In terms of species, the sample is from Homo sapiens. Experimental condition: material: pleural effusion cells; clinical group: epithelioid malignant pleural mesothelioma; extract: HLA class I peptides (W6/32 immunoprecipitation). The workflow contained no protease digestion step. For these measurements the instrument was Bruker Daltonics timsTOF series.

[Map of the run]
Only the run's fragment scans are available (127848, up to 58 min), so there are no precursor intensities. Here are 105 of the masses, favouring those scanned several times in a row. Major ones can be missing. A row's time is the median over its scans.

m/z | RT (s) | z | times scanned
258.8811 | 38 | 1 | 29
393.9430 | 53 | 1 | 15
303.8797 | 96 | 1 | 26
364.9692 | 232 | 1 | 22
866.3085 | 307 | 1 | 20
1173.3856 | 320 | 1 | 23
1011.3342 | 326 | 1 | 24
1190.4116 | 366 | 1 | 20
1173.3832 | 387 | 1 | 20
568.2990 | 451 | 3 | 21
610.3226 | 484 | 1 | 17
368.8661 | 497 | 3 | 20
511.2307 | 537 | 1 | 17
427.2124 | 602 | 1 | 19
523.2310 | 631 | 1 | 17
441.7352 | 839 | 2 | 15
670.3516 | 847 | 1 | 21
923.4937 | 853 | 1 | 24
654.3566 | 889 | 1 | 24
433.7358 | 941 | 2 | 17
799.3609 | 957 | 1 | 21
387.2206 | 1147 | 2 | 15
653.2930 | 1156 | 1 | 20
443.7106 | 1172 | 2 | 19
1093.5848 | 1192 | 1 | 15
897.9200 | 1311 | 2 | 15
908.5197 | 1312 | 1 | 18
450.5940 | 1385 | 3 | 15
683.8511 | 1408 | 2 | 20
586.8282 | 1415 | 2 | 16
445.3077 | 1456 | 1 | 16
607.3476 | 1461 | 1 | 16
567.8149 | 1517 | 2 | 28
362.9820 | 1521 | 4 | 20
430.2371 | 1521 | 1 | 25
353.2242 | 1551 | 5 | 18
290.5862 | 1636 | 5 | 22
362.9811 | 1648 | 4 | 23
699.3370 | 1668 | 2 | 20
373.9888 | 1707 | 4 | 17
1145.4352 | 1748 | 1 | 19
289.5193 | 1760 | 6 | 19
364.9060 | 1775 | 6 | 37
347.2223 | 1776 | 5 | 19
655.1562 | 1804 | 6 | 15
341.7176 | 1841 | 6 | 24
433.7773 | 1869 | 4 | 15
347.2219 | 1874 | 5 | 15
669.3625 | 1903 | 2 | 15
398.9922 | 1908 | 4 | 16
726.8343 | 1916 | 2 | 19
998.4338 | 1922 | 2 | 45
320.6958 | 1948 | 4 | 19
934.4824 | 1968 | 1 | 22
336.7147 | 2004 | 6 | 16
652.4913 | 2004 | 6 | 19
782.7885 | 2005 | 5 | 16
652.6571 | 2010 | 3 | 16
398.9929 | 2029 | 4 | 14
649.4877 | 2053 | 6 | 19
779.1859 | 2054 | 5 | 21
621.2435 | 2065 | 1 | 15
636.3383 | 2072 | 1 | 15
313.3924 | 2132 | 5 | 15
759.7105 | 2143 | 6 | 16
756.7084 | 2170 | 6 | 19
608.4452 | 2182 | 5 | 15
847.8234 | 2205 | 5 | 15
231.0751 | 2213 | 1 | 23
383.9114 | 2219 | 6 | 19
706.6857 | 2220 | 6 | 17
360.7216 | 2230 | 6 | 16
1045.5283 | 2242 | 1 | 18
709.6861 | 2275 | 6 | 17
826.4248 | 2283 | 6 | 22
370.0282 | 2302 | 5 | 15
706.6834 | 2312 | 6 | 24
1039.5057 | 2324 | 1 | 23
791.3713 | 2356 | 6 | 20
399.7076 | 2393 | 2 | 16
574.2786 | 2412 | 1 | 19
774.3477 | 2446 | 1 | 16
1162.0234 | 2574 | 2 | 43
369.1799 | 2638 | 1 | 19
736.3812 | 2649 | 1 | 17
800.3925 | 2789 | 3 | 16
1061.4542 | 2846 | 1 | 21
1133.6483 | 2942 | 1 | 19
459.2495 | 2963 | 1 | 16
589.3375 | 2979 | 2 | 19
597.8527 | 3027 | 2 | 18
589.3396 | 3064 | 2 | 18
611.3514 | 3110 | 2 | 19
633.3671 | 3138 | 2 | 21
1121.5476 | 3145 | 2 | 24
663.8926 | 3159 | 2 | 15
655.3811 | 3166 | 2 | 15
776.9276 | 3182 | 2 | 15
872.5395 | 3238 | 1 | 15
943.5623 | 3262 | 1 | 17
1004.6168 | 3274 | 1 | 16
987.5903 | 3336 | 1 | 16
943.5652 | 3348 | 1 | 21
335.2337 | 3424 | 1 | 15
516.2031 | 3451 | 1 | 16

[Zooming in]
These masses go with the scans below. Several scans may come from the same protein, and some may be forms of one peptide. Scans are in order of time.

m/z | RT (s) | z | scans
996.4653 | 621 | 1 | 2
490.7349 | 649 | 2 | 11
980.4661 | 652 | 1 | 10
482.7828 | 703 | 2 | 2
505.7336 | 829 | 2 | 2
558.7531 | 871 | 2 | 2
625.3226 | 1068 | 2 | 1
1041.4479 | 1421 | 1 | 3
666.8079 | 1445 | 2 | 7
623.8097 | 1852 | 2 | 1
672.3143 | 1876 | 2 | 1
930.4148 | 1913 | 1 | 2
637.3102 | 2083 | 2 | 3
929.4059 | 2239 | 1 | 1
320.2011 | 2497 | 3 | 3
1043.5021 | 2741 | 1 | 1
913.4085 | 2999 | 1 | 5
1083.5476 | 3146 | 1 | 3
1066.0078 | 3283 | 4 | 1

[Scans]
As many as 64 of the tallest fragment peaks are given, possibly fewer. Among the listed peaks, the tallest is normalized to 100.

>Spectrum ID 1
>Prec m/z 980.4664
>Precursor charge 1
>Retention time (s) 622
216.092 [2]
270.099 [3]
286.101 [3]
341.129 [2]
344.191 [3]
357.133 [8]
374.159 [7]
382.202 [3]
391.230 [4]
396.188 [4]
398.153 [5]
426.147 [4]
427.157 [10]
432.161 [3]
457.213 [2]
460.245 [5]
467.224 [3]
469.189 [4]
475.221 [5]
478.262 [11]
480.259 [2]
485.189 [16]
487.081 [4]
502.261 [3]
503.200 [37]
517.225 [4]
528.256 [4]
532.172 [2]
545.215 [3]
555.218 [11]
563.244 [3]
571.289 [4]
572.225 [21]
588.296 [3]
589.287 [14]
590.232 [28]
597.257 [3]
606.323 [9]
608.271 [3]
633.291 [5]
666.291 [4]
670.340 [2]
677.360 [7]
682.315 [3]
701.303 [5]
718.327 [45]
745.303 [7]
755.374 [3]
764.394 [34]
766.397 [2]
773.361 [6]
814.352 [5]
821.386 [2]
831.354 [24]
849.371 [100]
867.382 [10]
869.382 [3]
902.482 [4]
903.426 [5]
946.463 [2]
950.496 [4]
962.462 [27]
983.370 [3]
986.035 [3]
Ranked matches:
1) SESAQSKML | 99%
Protein: HLA class II histocompatibility antigen, DR beta 4 chain (HLA-DRB4, P13762) (or a close relative)
Matched peaks:
y3	391.230
y4	478.262
y5	606.323
y6	677.360
y7	764.394
b5	503.200
b6	590.232
b7	718.327
b8	849.371
y4-H2O	460.245
y5-H2O	588.296
y5-NH3	589.287
b4-H2O	357.133
b5-H2O	485.189
b6-H2O	572.225
b7-NH3	701.303
b8-H2O	831.354
precursor-H2O	962.462
internal QS	216.092
internal QSK	344.191
internal SAQS	374.159
internal QSKM	475.221

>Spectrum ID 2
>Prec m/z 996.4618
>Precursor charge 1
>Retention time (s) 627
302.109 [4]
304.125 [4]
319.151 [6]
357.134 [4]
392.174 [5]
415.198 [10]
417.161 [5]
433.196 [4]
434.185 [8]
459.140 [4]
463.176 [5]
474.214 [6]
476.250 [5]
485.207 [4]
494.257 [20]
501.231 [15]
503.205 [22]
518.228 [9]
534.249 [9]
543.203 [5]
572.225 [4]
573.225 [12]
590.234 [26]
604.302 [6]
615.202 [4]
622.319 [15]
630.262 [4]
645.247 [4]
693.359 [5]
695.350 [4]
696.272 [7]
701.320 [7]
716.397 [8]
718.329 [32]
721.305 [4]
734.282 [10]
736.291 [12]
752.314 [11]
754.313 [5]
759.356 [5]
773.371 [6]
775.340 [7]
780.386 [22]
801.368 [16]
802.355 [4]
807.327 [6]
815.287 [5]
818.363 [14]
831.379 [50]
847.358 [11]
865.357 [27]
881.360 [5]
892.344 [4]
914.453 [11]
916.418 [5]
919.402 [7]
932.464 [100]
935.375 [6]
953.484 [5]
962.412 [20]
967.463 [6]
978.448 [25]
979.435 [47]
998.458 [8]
Relative to scan 1, the neutral mass is about 16.00 Da heavier. Shared peaks include scan 1's b5, b6 and b7. Moved by the same mass: scan 1's b8 to 865.357, y4 to 494.257, y5 to 622.319, y6 to 693.359, y7 to 780.386.
Ranked matches:
1) SESAQSKM[Oxidation]L | 99%
Protein: HLA class II histocompatibility antigen, DR beta 4 chain (HLA-DRB4, P13762) (or a close relative)
Matched peaks:
y4	494.257
y5	622.319
y6	693.359
y7	780.386
b5	503.205
b6	590.234
b7	718.329
b8	865.357
y4-H2O	476.250
y5-H2O	604.302
y7-CH4SO	716.397
b4-H2O	357.134
b6-H2O	572.225
b7-NH3	701.320
b8-CH4SO	801.368
b8-H2O	847.358
precursor-CH4SO	932.464
precursor-H2O	978.448
precursor-NH3	979.435

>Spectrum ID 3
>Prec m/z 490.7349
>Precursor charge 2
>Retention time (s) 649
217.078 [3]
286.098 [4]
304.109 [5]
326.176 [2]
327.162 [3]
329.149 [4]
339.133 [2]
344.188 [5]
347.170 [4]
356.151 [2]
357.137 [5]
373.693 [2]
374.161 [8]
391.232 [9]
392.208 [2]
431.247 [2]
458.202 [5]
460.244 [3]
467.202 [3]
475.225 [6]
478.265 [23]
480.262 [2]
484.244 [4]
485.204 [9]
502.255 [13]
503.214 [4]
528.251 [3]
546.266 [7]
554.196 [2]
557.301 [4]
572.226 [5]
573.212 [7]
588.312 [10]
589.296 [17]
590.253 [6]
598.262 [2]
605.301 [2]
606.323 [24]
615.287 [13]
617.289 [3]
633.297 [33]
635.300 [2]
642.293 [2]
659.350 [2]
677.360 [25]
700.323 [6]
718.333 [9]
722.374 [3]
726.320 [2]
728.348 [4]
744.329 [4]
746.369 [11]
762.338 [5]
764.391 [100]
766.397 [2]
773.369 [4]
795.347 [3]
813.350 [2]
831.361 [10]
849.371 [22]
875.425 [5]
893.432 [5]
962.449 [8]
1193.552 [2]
Same neutral mass as scan 1, in a different charge state and at about the same time. Recurring here: scan 1's b7, b8, y3, y4, y5, y6 and y7.
Ranked matches:
1) SESAQSKML | 99%
Protein: HLA class II histocompatibility antigen, DR beta 4 chain (HLA-DRB4, P13762) (or a close relative)
Matched peaks:
y3	391.232
y4	478.265
y5	606.323
y6	677.360
y7	764.391
y8	893.432
b2	217.078
b3	304.109
b7	718.333
b8	849.371
y5-H2O	588.312
y5-NH3	589.296
y6-H2O	659.350
y7-H2O^2+	373.693
y8-H2O	875.425
b3-H2O	286.098
b4-H2O	357.137
b6-H2O	572.226
b6-NH3	573.212
b7-H2O	700.323
b8-H2O	831.361
internal QSK-H2O	326.176
internal QSK	344.188
internal SKM	347.170
internal SAQS	374.161
internal QSKM	475.225

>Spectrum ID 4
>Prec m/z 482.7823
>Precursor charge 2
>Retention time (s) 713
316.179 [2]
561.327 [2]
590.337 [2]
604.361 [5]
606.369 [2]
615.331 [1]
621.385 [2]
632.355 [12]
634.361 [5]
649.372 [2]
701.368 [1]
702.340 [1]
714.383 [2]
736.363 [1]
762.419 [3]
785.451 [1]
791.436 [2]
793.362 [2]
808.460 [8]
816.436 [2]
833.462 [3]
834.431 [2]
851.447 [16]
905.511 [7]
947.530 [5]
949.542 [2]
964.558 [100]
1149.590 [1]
Ranked matches: unidentified

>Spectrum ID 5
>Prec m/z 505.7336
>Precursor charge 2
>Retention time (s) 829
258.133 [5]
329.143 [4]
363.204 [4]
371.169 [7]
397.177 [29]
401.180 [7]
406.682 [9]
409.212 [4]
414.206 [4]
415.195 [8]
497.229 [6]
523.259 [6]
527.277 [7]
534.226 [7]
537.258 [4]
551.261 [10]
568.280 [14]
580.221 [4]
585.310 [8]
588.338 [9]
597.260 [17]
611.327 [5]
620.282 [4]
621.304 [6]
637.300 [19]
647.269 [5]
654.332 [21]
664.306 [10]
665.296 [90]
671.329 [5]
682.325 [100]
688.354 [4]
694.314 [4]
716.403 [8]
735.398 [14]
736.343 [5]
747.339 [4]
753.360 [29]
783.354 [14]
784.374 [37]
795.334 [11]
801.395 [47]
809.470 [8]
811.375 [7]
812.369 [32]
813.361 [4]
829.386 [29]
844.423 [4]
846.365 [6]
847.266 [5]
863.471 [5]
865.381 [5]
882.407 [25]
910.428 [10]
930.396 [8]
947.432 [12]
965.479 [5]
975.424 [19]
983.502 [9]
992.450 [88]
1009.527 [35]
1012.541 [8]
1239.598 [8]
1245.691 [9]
Ranked matches:
1) QERPGNFY | 99%
Protein: Phosphoinositide 3-kinase adapter protein 1 (PIK3AP1, Q6ZUJ8)
Matched peaks:
y2	329.143
y5	597.260
y6	753.360
y7	882.407
b3	414.206
b5	568.280
b6	682.325
b7	829.386
b7^2+	415.195
y5-NH3	580.221
y6-NH3	736.343
y7-NH3	865.381
b3-NH3	397.177
b5-NH3	551.261
b6-H2O	664.306
b6-NH3	665.296
b7-H2O	811.375
b7-NH3	812.369
b7-NH3^2+	406.682
a6	654.332
a7	801.395
precursor-NH3^2+	497.229
b7-NH3 iso1	813.361

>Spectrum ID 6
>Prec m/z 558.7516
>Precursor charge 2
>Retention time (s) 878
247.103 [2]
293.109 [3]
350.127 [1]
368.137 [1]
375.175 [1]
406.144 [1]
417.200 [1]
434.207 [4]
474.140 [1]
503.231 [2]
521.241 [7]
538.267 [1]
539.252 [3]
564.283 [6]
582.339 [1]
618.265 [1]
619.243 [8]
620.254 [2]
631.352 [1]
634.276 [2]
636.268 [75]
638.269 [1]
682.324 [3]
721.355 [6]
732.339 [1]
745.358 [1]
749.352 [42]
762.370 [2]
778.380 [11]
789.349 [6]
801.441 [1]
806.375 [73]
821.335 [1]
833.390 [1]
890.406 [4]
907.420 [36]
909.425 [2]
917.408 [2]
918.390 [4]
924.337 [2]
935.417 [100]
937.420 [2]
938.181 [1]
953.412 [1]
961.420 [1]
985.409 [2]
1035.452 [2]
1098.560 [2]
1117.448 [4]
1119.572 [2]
Ranked matches:
1) RYNSDLGEY | 99%
Protein: HLA class II histocompatibility antigen, DR beta 4 chain (HLA-DRB4, P13762)
Matched peaks:
y3	368.137
b3	434.207
b4	521.241
b5	636.268
b6	749.352
b6^2+	375.175
b7	806.375
b8	935.417
y2-H2O	293.109
y3-H2O	350.127
b4-H2O	503.231
b5-H2O	618.265
b5-NH3	619.243
b6-NH3	732.339
b7-NH3	789.349
b8-H2O	917.408
b8-NH3	918.390
a6	721.355
a7	778.380
a8	907.420
b5-NH3 iso1	620.254

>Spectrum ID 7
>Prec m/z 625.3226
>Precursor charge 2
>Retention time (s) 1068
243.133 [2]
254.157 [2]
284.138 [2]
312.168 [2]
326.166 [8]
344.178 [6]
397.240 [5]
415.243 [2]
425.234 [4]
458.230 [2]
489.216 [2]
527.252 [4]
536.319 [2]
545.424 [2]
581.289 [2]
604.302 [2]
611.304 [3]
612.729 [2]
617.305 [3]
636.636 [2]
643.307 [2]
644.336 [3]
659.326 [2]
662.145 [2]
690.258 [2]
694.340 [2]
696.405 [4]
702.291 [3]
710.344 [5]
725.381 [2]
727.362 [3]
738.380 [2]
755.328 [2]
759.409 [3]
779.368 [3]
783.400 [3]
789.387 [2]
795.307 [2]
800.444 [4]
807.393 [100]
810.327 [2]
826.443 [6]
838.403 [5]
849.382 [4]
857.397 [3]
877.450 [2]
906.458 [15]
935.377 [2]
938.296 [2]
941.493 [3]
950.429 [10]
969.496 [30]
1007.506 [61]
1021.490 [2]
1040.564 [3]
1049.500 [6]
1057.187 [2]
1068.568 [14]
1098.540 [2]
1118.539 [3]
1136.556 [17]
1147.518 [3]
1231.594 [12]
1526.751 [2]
Ranked matches:
1) LETVPRSGEVY | 99%
Protein: HLA class II histocompatibility antigen, DR beta 4 chain (HLA-DRB4, P13762) (or a close relative)
Matched peaks:
y6	710.344
y7	807.393
y8	906.458
y9	1007.506
y10	1136.556
b2	243.133
b3	344.178
b6	696.405
b9	969.496
b10	1068.568
y7-H2O	789.387
y10-H2O	1118.539
b3-H2O	326.166
b4-H2O	425.234
a9	941.493
a10	1040.564
internal PR	254.157
internal PRSGE	527.252

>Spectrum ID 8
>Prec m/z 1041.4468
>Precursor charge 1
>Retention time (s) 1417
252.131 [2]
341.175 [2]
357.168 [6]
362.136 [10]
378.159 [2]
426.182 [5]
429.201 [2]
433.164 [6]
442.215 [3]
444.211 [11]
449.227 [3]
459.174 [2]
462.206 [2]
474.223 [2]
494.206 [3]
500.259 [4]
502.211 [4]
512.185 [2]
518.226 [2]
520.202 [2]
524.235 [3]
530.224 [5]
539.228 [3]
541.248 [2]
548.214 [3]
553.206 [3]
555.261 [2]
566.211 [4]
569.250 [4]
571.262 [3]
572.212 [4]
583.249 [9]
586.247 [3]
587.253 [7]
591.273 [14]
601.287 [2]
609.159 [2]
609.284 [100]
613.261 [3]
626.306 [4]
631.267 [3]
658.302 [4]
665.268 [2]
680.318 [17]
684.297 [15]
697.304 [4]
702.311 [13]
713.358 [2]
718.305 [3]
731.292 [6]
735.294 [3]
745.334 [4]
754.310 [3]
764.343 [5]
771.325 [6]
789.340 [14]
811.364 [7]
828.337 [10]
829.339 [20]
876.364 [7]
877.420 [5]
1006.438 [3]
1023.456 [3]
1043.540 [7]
Ranked matches:
1) TEMAPTASSF | 99%
Protein: ADP-ribosylation factor-like protein 4D (ARL4D, P49703)
Matched peaks:
y6	609.284
y7	680.318
y8	811.364
b3	362.136
b4	433.164
b5	530.224
b6	631.267
b7	702.311
b8	789.340
b9	876.364
y6-H2O	591.273
b6-H2O	613.261
b7-H2O	684.297
b8-H2O	771.325
precursor-H2O	1023.456
internal APTA	341.175
internal PTASS	444.211

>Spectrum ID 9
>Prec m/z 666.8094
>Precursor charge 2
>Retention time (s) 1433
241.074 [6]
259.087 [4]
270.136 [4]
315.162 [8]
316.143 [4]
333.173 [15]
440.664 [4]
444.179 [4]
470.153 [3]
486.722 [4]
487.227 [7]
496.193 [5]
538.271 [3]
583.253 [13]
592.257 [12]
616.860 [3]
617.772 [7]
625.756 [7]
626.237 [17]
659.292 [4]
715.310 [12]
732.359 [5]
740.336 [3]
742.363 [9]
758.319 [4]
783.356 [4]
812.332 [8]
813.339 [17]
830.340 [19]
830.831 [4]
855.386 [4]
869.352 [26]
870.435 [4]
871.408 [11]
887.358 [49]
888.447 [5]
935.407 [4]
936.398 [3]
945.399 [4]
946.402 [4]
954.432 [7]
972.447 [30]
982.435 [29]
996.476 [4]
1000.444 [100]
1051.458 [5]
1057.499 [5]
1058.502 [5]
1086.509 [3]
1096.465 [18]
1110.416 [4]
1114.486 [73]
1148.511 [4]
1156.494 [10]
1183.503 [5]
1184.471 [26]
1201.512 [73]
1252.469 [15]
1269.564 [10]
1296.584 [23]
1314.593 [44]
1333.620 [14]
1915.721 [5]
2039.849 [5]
Ranked matches:
1) EEWRGGDGINSI | 99%
Protein: Procollagen-lysine,2-oxoglutarate 5-dioxygenase 2 (PLOD2, O00469)
Matched peaks:
y3	333.173
y8	732.359
y9	888.447
b2	259.087
b6	715.310
b7	830.340
b8	887.358
b8^2+	444.179
b9	1000.444
b10	1114.486
b11	1201.512
y3-H2O	315.162
y3-NH3	316.143
y9-H2O	870.435
y9-NH3	871.408
y10-NH3	1057.499
b4-H2O	583.253
b7-H2O	812.332
b8-H2O	869.352
b9-H2O	982.435
b10-H2O	1096.465
b11-H2O	1183.503
b11-NH3	1184.471
b11-H2O^2+	592.257
a9	972.447
y10-NH3 iso1	1058.502

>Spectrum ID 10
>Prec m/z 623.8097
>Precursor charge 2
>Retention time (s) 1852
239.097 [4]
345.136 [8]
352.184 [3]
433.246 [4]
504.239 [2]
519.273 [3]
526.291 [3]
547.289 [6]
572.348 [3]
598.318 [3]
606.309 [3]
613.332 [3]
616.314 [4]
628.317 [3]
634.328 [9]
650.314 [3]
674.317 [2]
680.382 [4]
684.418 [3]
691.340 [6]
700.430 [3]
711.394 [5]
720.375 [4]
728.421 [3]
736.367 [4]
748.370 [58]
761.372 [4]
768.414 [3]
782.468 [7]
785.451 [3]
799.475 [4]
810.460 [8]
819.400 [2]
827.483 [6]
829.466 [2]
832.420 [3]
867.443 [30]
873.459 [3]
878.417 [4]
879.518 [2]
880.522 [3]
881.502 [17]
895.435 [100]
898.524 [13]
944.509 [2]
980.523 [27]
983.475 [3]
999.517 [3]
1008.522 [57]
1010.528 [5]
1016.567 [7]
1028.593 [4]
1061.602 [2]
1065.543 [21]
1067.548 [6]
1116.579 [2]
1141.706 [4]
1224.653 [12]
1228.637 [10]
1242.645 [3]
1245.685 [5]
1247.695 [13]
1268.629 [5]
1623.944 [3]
Ranked matches:
1) RYLNSGGFIGY | 99%
Protein: Procollagen-lysine,2-oxoglutarate 5-dioxygenase 2 (PLOD2, O00469)
Matched peaks:
y2	239.097
y3	352.184
b3	433.246
b4	547.289
b5	634.328
b6	691.340
b7	748.370
b8	895.435
b9	1008.522
b10	1065.543
b5-H2O	616.314
b6-NH3	674.317
b8-NH3	878.417
a7	720.375
a8	867.443
a9	980.523

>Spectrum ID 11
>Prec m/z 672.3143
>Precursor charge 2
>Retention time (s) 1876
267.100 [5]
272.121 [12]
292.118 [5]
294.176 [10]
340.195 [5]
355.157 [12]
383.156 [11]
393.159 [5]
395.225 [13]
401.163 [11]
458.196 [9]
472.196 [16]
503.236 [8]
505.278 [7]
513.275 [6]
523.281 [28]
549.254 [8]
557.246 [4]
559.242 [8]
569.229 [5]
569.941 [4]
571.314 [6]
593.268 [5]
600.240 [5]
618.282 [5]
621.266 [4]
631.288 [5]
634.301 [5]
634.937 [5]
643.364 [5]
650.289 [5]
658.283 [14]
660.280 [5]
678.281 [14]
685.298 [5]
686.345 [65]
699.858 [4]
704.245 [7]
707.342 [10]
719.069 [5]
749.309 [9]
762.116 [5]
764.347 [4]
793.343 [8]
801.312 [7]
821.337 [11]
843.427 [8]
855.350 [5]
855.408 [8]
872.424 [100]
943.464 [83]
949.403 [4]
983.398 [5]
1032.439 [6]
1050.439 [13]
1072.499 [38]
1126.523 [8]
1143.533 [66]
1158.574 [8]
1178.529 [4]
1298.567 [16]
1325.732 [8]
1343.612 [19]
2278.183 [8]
Ranked matches:
1) AEAEAWYQTKF | 99%
Protein: Keratin, type II cytoskeletal 7 (KRT7, P08729) (or a close relative)
Matched peaks:
y2	294.176
y3	395.225
y4	523.281
y5	686.345
y6	872.424
y7	943.464
y8	1072.499
y9	1143.533
b3	272.121
b4	401.163
b5	472.196
b6	658.283
b7	821.337
b8	949.403
b9	1050.439
b10	1178.529
y4-H2O	505.278
y9-NH3	1126.523
b4-H2O	383.156
b9-H2O	1032.439
a7	793.343
precursor	1343.612
internal AEAW	458.196

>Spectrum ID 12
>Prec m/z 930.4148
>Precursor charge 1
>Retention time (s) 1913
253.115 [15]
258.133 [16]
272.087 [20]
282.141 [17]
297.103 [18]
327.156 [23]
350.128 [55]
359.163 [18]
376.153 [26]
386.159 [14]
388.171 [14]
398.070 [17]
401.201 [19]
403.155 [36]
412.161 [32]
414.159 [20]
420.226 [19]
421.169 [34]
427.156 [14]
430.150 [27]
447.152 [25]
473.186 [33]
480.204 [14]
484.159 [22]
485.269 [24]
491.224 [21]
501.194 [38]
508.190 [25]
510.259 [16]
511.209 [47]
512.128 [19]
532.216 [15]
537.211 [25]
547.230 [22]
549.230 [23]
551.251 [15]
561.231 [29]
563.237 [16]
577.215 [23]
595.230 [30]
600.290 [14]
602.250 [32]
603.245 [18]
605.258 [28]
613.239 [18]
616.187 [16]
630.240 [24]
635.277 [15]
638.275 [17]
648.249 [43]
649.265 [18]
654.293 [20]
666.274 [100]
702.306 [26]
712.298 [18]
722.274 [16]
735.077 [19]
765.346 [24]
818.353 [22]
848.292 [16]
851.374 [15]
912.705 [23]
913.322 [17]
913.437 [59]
Ranked matches:
1) AFDSSSAVF | 99%
Protein: Equilibrative nucleobase transporter 1 (SLC43A3, Q8NBI5)
Matched peaks:
y5	510.259
y7	712.298
b4	421.169
b5	508.190
b6	595.230
b7	666.274
b8	765.346
b4-H2O	403.155
b6-H2O	577.215
b7-H2O	648.249
a5	480.204
a7	638.275
internal FDS	350.128

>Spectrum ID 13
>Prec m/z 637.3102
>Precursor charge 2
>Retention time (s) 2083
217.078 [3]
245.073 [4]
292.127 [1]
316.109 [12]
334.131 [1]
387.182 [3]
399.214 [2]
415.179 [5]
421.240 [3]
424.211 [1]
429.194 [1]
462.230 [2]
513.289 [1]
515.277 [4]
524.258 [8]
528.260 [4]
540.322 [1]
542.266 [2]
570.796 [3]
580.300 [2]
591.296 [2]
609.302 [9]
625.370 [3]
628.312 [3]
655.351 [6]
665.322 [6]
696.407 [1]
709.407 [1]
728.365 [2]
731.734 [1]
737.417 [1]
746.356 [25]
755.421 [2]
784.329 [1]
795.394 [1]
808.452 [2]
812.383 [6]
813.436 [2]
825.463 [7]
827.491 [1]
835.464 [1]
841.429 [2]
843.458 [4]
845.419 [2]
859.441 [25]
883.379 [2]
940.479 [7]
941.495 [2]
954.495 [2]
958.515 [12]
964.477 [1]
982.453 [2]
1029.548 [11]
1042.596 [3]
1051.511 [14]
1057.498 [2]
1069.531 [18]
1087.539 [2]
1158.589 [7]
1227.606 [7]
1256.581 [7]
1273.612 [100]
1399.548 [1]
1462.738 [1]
Ranked matches:
1) DEAVLHFKEW | 99%
Protein: Phosphoinositide 3-kinase adapter protein 1 (PIK3AP1, Q6ZUJ8)
Matched peaks:
y2	334.131
y3	462.230
y4	609.302
y5	746.356
y6	859.441
y7	958.515
y8	1029.548
y8^2+	515.277
y9	1158.589
b2	245.073
b3	316.109
b4	415.179
b5	528.260
b6	665.322
b7	812.383
b8	940.479
b9	1069.531
y4-H2O	591.296
y6-H2O	841.429
y7-NH3	941.495
y9-H2O^2+	570.796
b9-H2O	1051.511
a2	217.078
a4	387.182
precursor-H2O^2+	628.312
precursor	1273.612
internal HFKE	542.266

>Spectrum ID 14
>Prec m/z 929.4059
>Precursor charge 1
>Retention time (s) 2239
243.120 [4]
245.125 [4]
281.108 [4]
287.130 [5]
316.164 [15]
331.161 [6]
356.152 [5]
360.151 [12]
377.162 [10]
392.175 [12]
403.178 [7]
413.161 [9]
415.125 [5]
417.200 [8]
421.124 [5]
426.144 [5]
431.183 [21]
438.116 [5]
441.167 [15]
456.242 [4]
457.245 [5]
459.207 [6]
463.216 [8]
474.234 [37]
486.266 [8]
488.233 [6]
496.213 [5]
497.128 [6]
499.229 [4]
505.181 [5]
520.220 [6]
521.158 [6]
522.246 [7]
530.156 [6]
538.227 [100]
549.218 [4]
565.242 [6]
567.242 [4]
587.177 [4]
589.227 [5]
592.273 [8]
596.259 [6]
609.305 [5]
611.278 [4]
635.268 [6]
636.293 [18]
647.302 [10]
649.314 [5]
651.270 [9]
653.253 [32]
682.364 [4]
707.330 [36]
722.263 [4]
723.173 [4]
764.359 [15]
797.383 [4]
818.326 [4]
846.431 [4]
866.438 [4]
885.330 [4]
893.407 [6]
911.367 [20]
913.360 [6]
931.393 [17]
Ranked matches:
1) IYDPFAGM[Oxidation] | 99%
Protein: Phosphoinositide 3-kinase adapter protein 1 (PIK3AP1, Q6ZUJ8)
Matched peaks:
y4	441.167
y5	538.227
y6	653.253
b3	392.175
b5	636.293
b6	707.330
b7	764.359
y5-CH4SO	474.234
precursor-H2O	911.367
internal PFA	316.164
internal DPF	360.151
internal DPFA	431.183

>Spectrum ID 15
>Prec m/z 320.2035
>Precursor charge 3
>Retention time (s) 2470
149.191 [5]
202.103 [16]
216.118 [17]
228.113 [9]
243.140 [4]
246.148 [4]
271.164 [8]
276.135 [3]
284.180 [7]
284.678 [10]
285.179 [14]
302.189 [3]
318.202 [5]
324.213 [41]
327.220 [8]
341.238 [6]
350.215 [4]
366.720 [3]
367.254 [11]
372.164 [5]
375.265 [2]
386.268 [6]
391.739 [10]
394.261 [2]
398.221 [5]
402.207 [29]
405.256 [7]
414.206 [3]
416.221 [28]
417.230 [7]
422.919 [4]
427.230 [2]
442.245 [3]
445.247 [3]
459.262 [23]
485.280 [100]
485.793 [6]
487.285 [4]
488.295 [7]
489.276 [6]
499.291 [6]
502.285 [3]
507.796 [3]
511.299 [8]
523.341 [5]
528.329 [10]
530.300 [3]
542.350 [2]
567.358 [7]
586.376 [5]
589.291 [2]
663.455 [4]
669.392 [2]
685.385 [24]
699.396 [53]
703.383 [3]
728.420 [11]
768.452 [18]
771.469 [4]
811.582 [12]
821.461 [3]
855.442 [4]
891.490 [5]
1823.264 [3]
Ranked matches: none found

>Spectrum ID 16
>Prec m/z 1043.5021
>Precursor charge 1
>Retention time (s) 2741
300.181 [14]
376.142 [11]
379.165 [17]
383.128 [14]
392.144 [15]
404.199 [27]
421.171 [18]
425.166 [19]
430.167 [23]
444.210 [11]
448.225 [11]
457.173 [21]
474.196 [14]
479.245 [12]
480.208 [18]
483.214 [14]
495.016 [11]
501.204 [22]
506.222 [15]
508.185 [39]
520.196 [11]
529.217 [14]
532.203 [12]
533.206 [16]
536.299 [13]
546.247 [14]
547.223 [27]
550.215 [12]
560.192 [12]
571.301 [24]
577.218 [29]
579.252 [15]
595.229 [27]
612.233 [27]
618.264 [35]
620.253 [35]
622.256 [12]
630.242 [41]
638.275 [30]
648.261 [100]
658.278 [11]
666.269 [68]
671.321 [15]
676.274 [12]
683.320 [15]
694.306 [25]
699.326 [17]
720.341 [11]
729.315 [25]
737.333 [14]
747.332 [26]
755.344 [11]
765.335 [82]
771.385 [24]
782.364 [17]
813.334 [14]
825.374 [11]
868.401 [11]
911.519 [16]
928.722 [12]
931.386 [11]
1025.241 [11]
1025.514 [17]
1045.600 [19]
Against scan 12, this peptide measures about 113.09 Da heavier. Shared peaks include scan 12's b4, b5, b6, b7 and b8. Moved by the same mass: that scan's y7 to 825.374 (y8 here).
Ranked matches:
1) AFDSSSAVFL | 99%
Protein: Equilibrative nucleobase transporter 1 (SLC43A3, Q8NBI5)
Matched peaks:
y5	536.299
y8	825.374
b4	421.171
b5	508.185
b6	595.229
b7	666.269
b8	765.335
b6-H2O	577.218
b7-H2O	648.261
b8-H2O	747.332
a5	480.208
a7	638.275
a8	737.333
precursor-H2O	1025.514

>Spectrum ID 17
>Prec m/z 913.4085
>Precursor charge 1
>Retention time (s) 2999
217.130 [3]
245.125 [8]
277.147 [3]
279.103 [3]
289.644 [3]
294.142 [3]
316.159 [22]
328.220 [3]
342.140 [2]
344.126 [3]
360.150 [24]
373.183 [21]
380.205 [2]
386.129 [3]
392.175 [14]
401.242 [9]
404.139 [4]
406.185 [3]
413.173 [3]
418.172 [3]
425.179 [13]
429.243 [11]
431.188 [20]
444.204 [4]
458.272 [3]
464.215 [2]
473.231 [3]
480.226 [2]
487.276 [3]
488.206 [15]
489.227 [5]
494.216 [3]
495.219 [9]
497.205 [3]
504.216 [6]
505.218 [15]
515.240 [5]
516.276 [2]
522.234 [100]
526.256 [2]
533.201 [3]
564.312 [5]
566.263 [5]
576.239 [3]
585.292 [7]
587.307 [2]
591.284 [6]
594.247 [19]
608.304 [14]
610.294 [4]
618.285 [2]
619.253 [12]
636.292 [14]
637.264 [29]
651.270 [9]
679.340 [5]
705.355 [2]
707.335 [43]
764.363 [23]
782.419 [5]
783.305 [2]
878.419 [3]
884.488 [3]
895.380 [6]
Compared with scan 14, this peptide measures about 16.00 Da lighter. Shared peaks include scan 14's b3, b5, b6 and b7. Shifted by that mass: that scan's y4 to 425.179, y5 to 522.234, y6 to 637.264.
Ranked matches:
1) IYDPFAGM | 99%
Protein: Phosphoinositide 3-kinase adapter protein 1 (PIK3AP1, Q6ZUJ8)
Matched peaks:
y4	425.179
y5	522.234
y6	637.264
b2	277.147
b3	392.175
b4	489.227
b5	636.292
b6	707.335
b7	764.363
y6-H2O	619.253
b5-H2O	618.285
a5	608.304
a6	679.340
precursor-H2O	895.380
internal PF-CO	217.130
internal PF	245.125
internal PFA	316.159
internal DPF	360.150
internal PFAG	373.183
internal DPFA	431.188

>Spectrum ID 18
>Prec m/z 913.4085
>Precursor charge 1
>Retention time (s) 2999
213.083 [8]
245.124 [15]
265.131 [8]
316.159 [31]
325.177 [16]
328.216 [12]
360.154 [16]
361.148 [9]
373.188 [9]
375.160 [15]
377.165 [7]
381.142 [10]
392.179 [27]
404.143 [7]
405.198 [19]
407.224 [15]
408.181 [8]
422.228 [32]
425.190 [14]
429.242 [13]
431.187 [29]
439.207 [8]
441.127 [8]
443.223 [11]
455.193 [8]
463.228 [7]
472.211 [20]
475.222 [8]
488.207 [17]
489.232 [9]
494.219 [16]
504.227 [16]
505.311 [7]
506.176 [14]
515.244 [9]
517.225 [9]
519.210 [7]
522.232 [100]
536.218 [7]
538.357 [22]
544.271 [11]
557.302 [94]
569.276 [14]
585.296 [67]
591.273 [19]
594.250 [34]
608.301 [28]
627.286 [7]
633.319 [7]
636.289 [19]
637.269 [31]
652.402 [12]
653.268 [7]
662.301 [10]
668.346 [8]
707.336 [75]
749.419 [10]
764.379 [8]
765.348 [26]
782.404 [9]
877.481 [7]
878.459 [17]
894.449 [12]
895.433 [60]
The same precursor as scan 17 and at about the same time. Shared peaks include that scan's b3, b4, b5, b6, b7, y4, y5 and y6.
Ranked matches:
1) IYDPFAGM | 99%
Protein: Phosphoinositide 3-kinase adapter protein 1 (PIK3AP1, Q6ZUJ8)
Matched peaks:
y4	425.190
y5	522.232
y6	637.269
b3	392.179
b4	489.232
b5	636.289
b6	707.336
b7	764.379
a5	608.301
precursor-H2O	895.433
internal PFA	316.159
internal DPF	360.154
internal PFAG	373.188
internal DPFA	431.187

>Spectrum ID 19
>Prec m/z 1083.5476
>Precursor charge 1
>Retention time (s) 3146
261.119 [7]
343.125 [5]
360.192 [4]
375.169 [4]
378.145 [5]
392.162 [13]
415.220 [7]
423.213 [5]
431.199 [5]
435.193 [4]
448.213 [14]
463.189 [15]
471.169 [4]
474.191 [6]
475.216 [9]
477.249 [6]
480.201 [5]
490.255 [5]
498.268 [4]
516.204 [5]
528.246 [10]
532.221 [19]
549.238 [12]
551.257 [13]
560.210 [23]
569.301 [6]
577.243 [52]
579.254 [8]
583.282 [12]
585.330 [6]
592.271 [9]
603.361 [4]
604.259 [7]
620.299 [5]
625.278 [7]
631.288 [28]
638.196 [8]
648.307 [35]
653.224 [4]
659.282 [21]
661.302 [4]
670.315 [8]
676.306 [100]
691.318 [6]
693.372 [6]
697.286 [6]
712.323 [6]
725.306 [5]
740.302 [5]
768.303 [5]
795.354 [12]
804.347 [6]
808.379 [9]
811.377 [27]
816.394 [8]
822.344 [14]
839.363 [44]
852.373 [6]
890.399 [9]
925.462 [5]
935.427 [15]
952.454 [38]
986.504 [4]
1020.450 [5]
Ranked matches:
1) PYMANVYLI | 99%
Protein: Procollagen-lysine,2-oxoglutarate 5-dioxygenase 2 (PLOD2, O00469)
Matched peaks:
y8	986.504
b2	261.119
b3	392.162
b4	463.189
b5	577.243
b6	676.306
b7	839.363
b8	952.454
b5-NH3	560.210
b6-NH3	659.282
b7-NH3	822.344
b8-NH3	935.427
a5	549.238
a6	648.307
a7	811.377
internal ANVY	448.213
internal NVYL	490.255

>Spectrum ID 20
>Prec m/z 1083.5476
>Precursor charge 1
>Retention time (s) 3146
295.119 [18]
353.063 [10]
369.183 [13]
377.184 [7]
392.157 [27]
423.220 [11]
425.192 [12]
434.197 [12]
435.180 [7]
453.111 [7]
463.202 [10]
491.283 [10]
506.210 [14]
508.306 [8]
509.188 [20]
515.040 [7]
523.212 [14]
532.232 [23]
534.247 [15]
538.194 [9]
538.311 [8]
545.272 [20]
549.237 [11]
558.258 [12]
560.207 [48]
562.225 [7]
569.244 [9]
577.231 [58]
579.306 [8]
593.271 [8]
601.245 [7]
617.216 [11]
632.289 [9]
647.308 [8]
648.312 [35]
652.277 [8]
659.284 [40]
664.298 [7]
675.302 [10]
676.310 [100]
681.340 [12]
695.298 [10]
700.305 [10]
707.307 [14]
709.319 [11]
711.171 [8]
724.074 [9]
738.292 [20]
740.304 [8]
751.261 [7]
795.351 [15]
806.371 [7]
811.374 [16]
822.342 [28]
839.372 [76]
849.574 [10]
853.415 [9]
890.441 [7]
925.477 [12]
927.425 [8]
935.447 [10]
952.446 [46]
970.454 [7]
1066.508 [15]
The same precursor as scan 19 and at about the same time. Recurring here: that scan's b3, b5, b6, b7 and b8.
Ranked matches:
1) PYMANVYLI | 99%
Protein: Procollagen-lysine,2-oxoglutarate 5-dioxygenase 2 (PLOD2, O00469)
Matched peaks:
b3	392.157
b4	463.202
b5	577.231
b6	676.310
b7	839.372
b8	952.446
b5-NH3	560.207
b6-NH3	659.284
b7-NH3	822.342
b8-NH3	935.447
a5	549.237
a6	648.312
a7	811.374
precursor-NH3	1066.508
internal NVY	377.184

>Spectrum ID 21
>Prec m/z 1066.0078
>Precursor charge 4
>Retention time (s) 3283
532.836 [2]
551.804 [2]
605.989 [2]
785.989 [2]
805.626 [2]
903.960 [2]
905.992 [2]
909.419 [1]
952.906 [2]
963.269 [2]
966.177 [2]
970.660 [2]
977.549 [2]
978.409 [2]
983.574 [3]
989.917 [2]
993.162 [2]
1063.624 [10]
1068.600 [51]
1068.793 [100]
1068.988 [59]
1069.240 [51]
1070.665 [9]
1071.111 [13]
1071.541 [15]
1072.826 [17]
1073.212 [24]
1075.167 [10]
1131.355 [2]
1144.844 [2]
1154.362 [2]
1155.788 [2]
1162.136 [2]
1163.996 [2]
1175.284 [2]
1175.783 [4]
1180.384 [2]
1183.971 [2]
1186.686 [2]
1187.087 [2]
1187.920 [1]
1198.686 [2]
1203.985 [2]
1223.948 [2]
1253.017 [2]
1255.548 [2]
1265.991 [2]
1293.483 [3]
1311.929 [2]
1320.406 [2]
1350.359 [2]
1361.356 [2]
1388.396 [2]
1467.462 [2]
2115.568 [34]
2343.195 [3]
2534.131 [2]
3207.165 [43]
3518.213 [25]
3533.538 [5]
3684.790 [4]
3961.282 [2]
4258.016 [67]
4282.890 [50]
Ranked matches: unknown

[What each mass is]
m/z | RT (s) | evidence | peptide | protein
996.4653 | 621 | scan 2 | SESAQSKM[Oxidation]L | HLA-DRB4 (or a close relative)
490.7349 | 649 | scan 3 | SESAQSKML | HLA-DRB4 (or a close relative)
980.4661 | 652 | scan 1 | SESAQSKML | HLA-DRB4 (or a close relative)
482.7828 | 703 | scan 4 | unassigned | -
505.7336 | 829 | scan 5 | QERPGNFY | PIK3AP1
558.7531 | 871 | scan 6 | RYNSDLGEY | HLA-DRB4
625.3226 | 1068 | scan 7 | LETVPRSGEVY | HLA-DRB4 (or a close relative)
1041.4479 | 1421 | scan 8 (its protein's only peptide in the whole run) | TEMAPTASSF | ARL4D (rests on one peptide)
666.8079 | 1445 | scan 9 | EEWRGGDGINSI | PLOD2
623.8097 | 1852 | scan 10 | RYLNSGGFIGY | PLOD2
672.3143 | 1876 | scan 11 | AEAEAWYQTKF | KRT7 (or a close relative)
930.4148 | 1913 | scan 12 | AFDSSSAVF | SLC43A3
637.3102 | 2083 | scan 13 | DEAVLHFKEW | PIK3AP1
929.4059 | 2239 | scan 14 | IYDPFAGM[Oxidation] | PIK3AP1
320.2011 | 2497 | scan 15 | unassigned | -
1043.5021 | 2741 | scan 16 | AFDSSSAVFL | SLC43A3
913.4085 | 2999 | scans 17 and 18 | IYDPFAGM | PIK3AP1
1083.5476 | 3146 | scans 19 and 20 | PYMANVYLI | PLOD2
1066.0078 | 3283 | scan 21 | unassigned | -

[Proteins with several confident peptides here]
- Scans 1, 2, 3, 6 and 7: 3 peptides of HLA class II histocompatibility antigen, DR beta 4 chain (HLA-DRB4, P13762). These scans cover residues 68-76, 190-200 and 221-229 of its 266 residues. 2 of the peptides could also come from a close relative.
- Scans 5, 13, 14, 17 and 18: 3 peptides of Phosphoinositide 3-kinase adapter protein 1 (PIK3AP1, Q6ZUJ8). These scans cover residues 563-570, 593-600 and 623-632 of its 805 residues.
- Scans 9, 10, 19 and 20: 3 peptides of Procollagen-lysine,2-oxoglutarate 5-dioxygenase 2 (PLOD2, O00469). These scans cover residues 73-84, 162-172 and 459-467 of its 737 residues.
- Scans 12 and 16: 2 peptides of Equilibrative nucleobase transporter 1 (SLC43A3, Q8NBI5). These scans cover residues 165-174 of its 491 residues.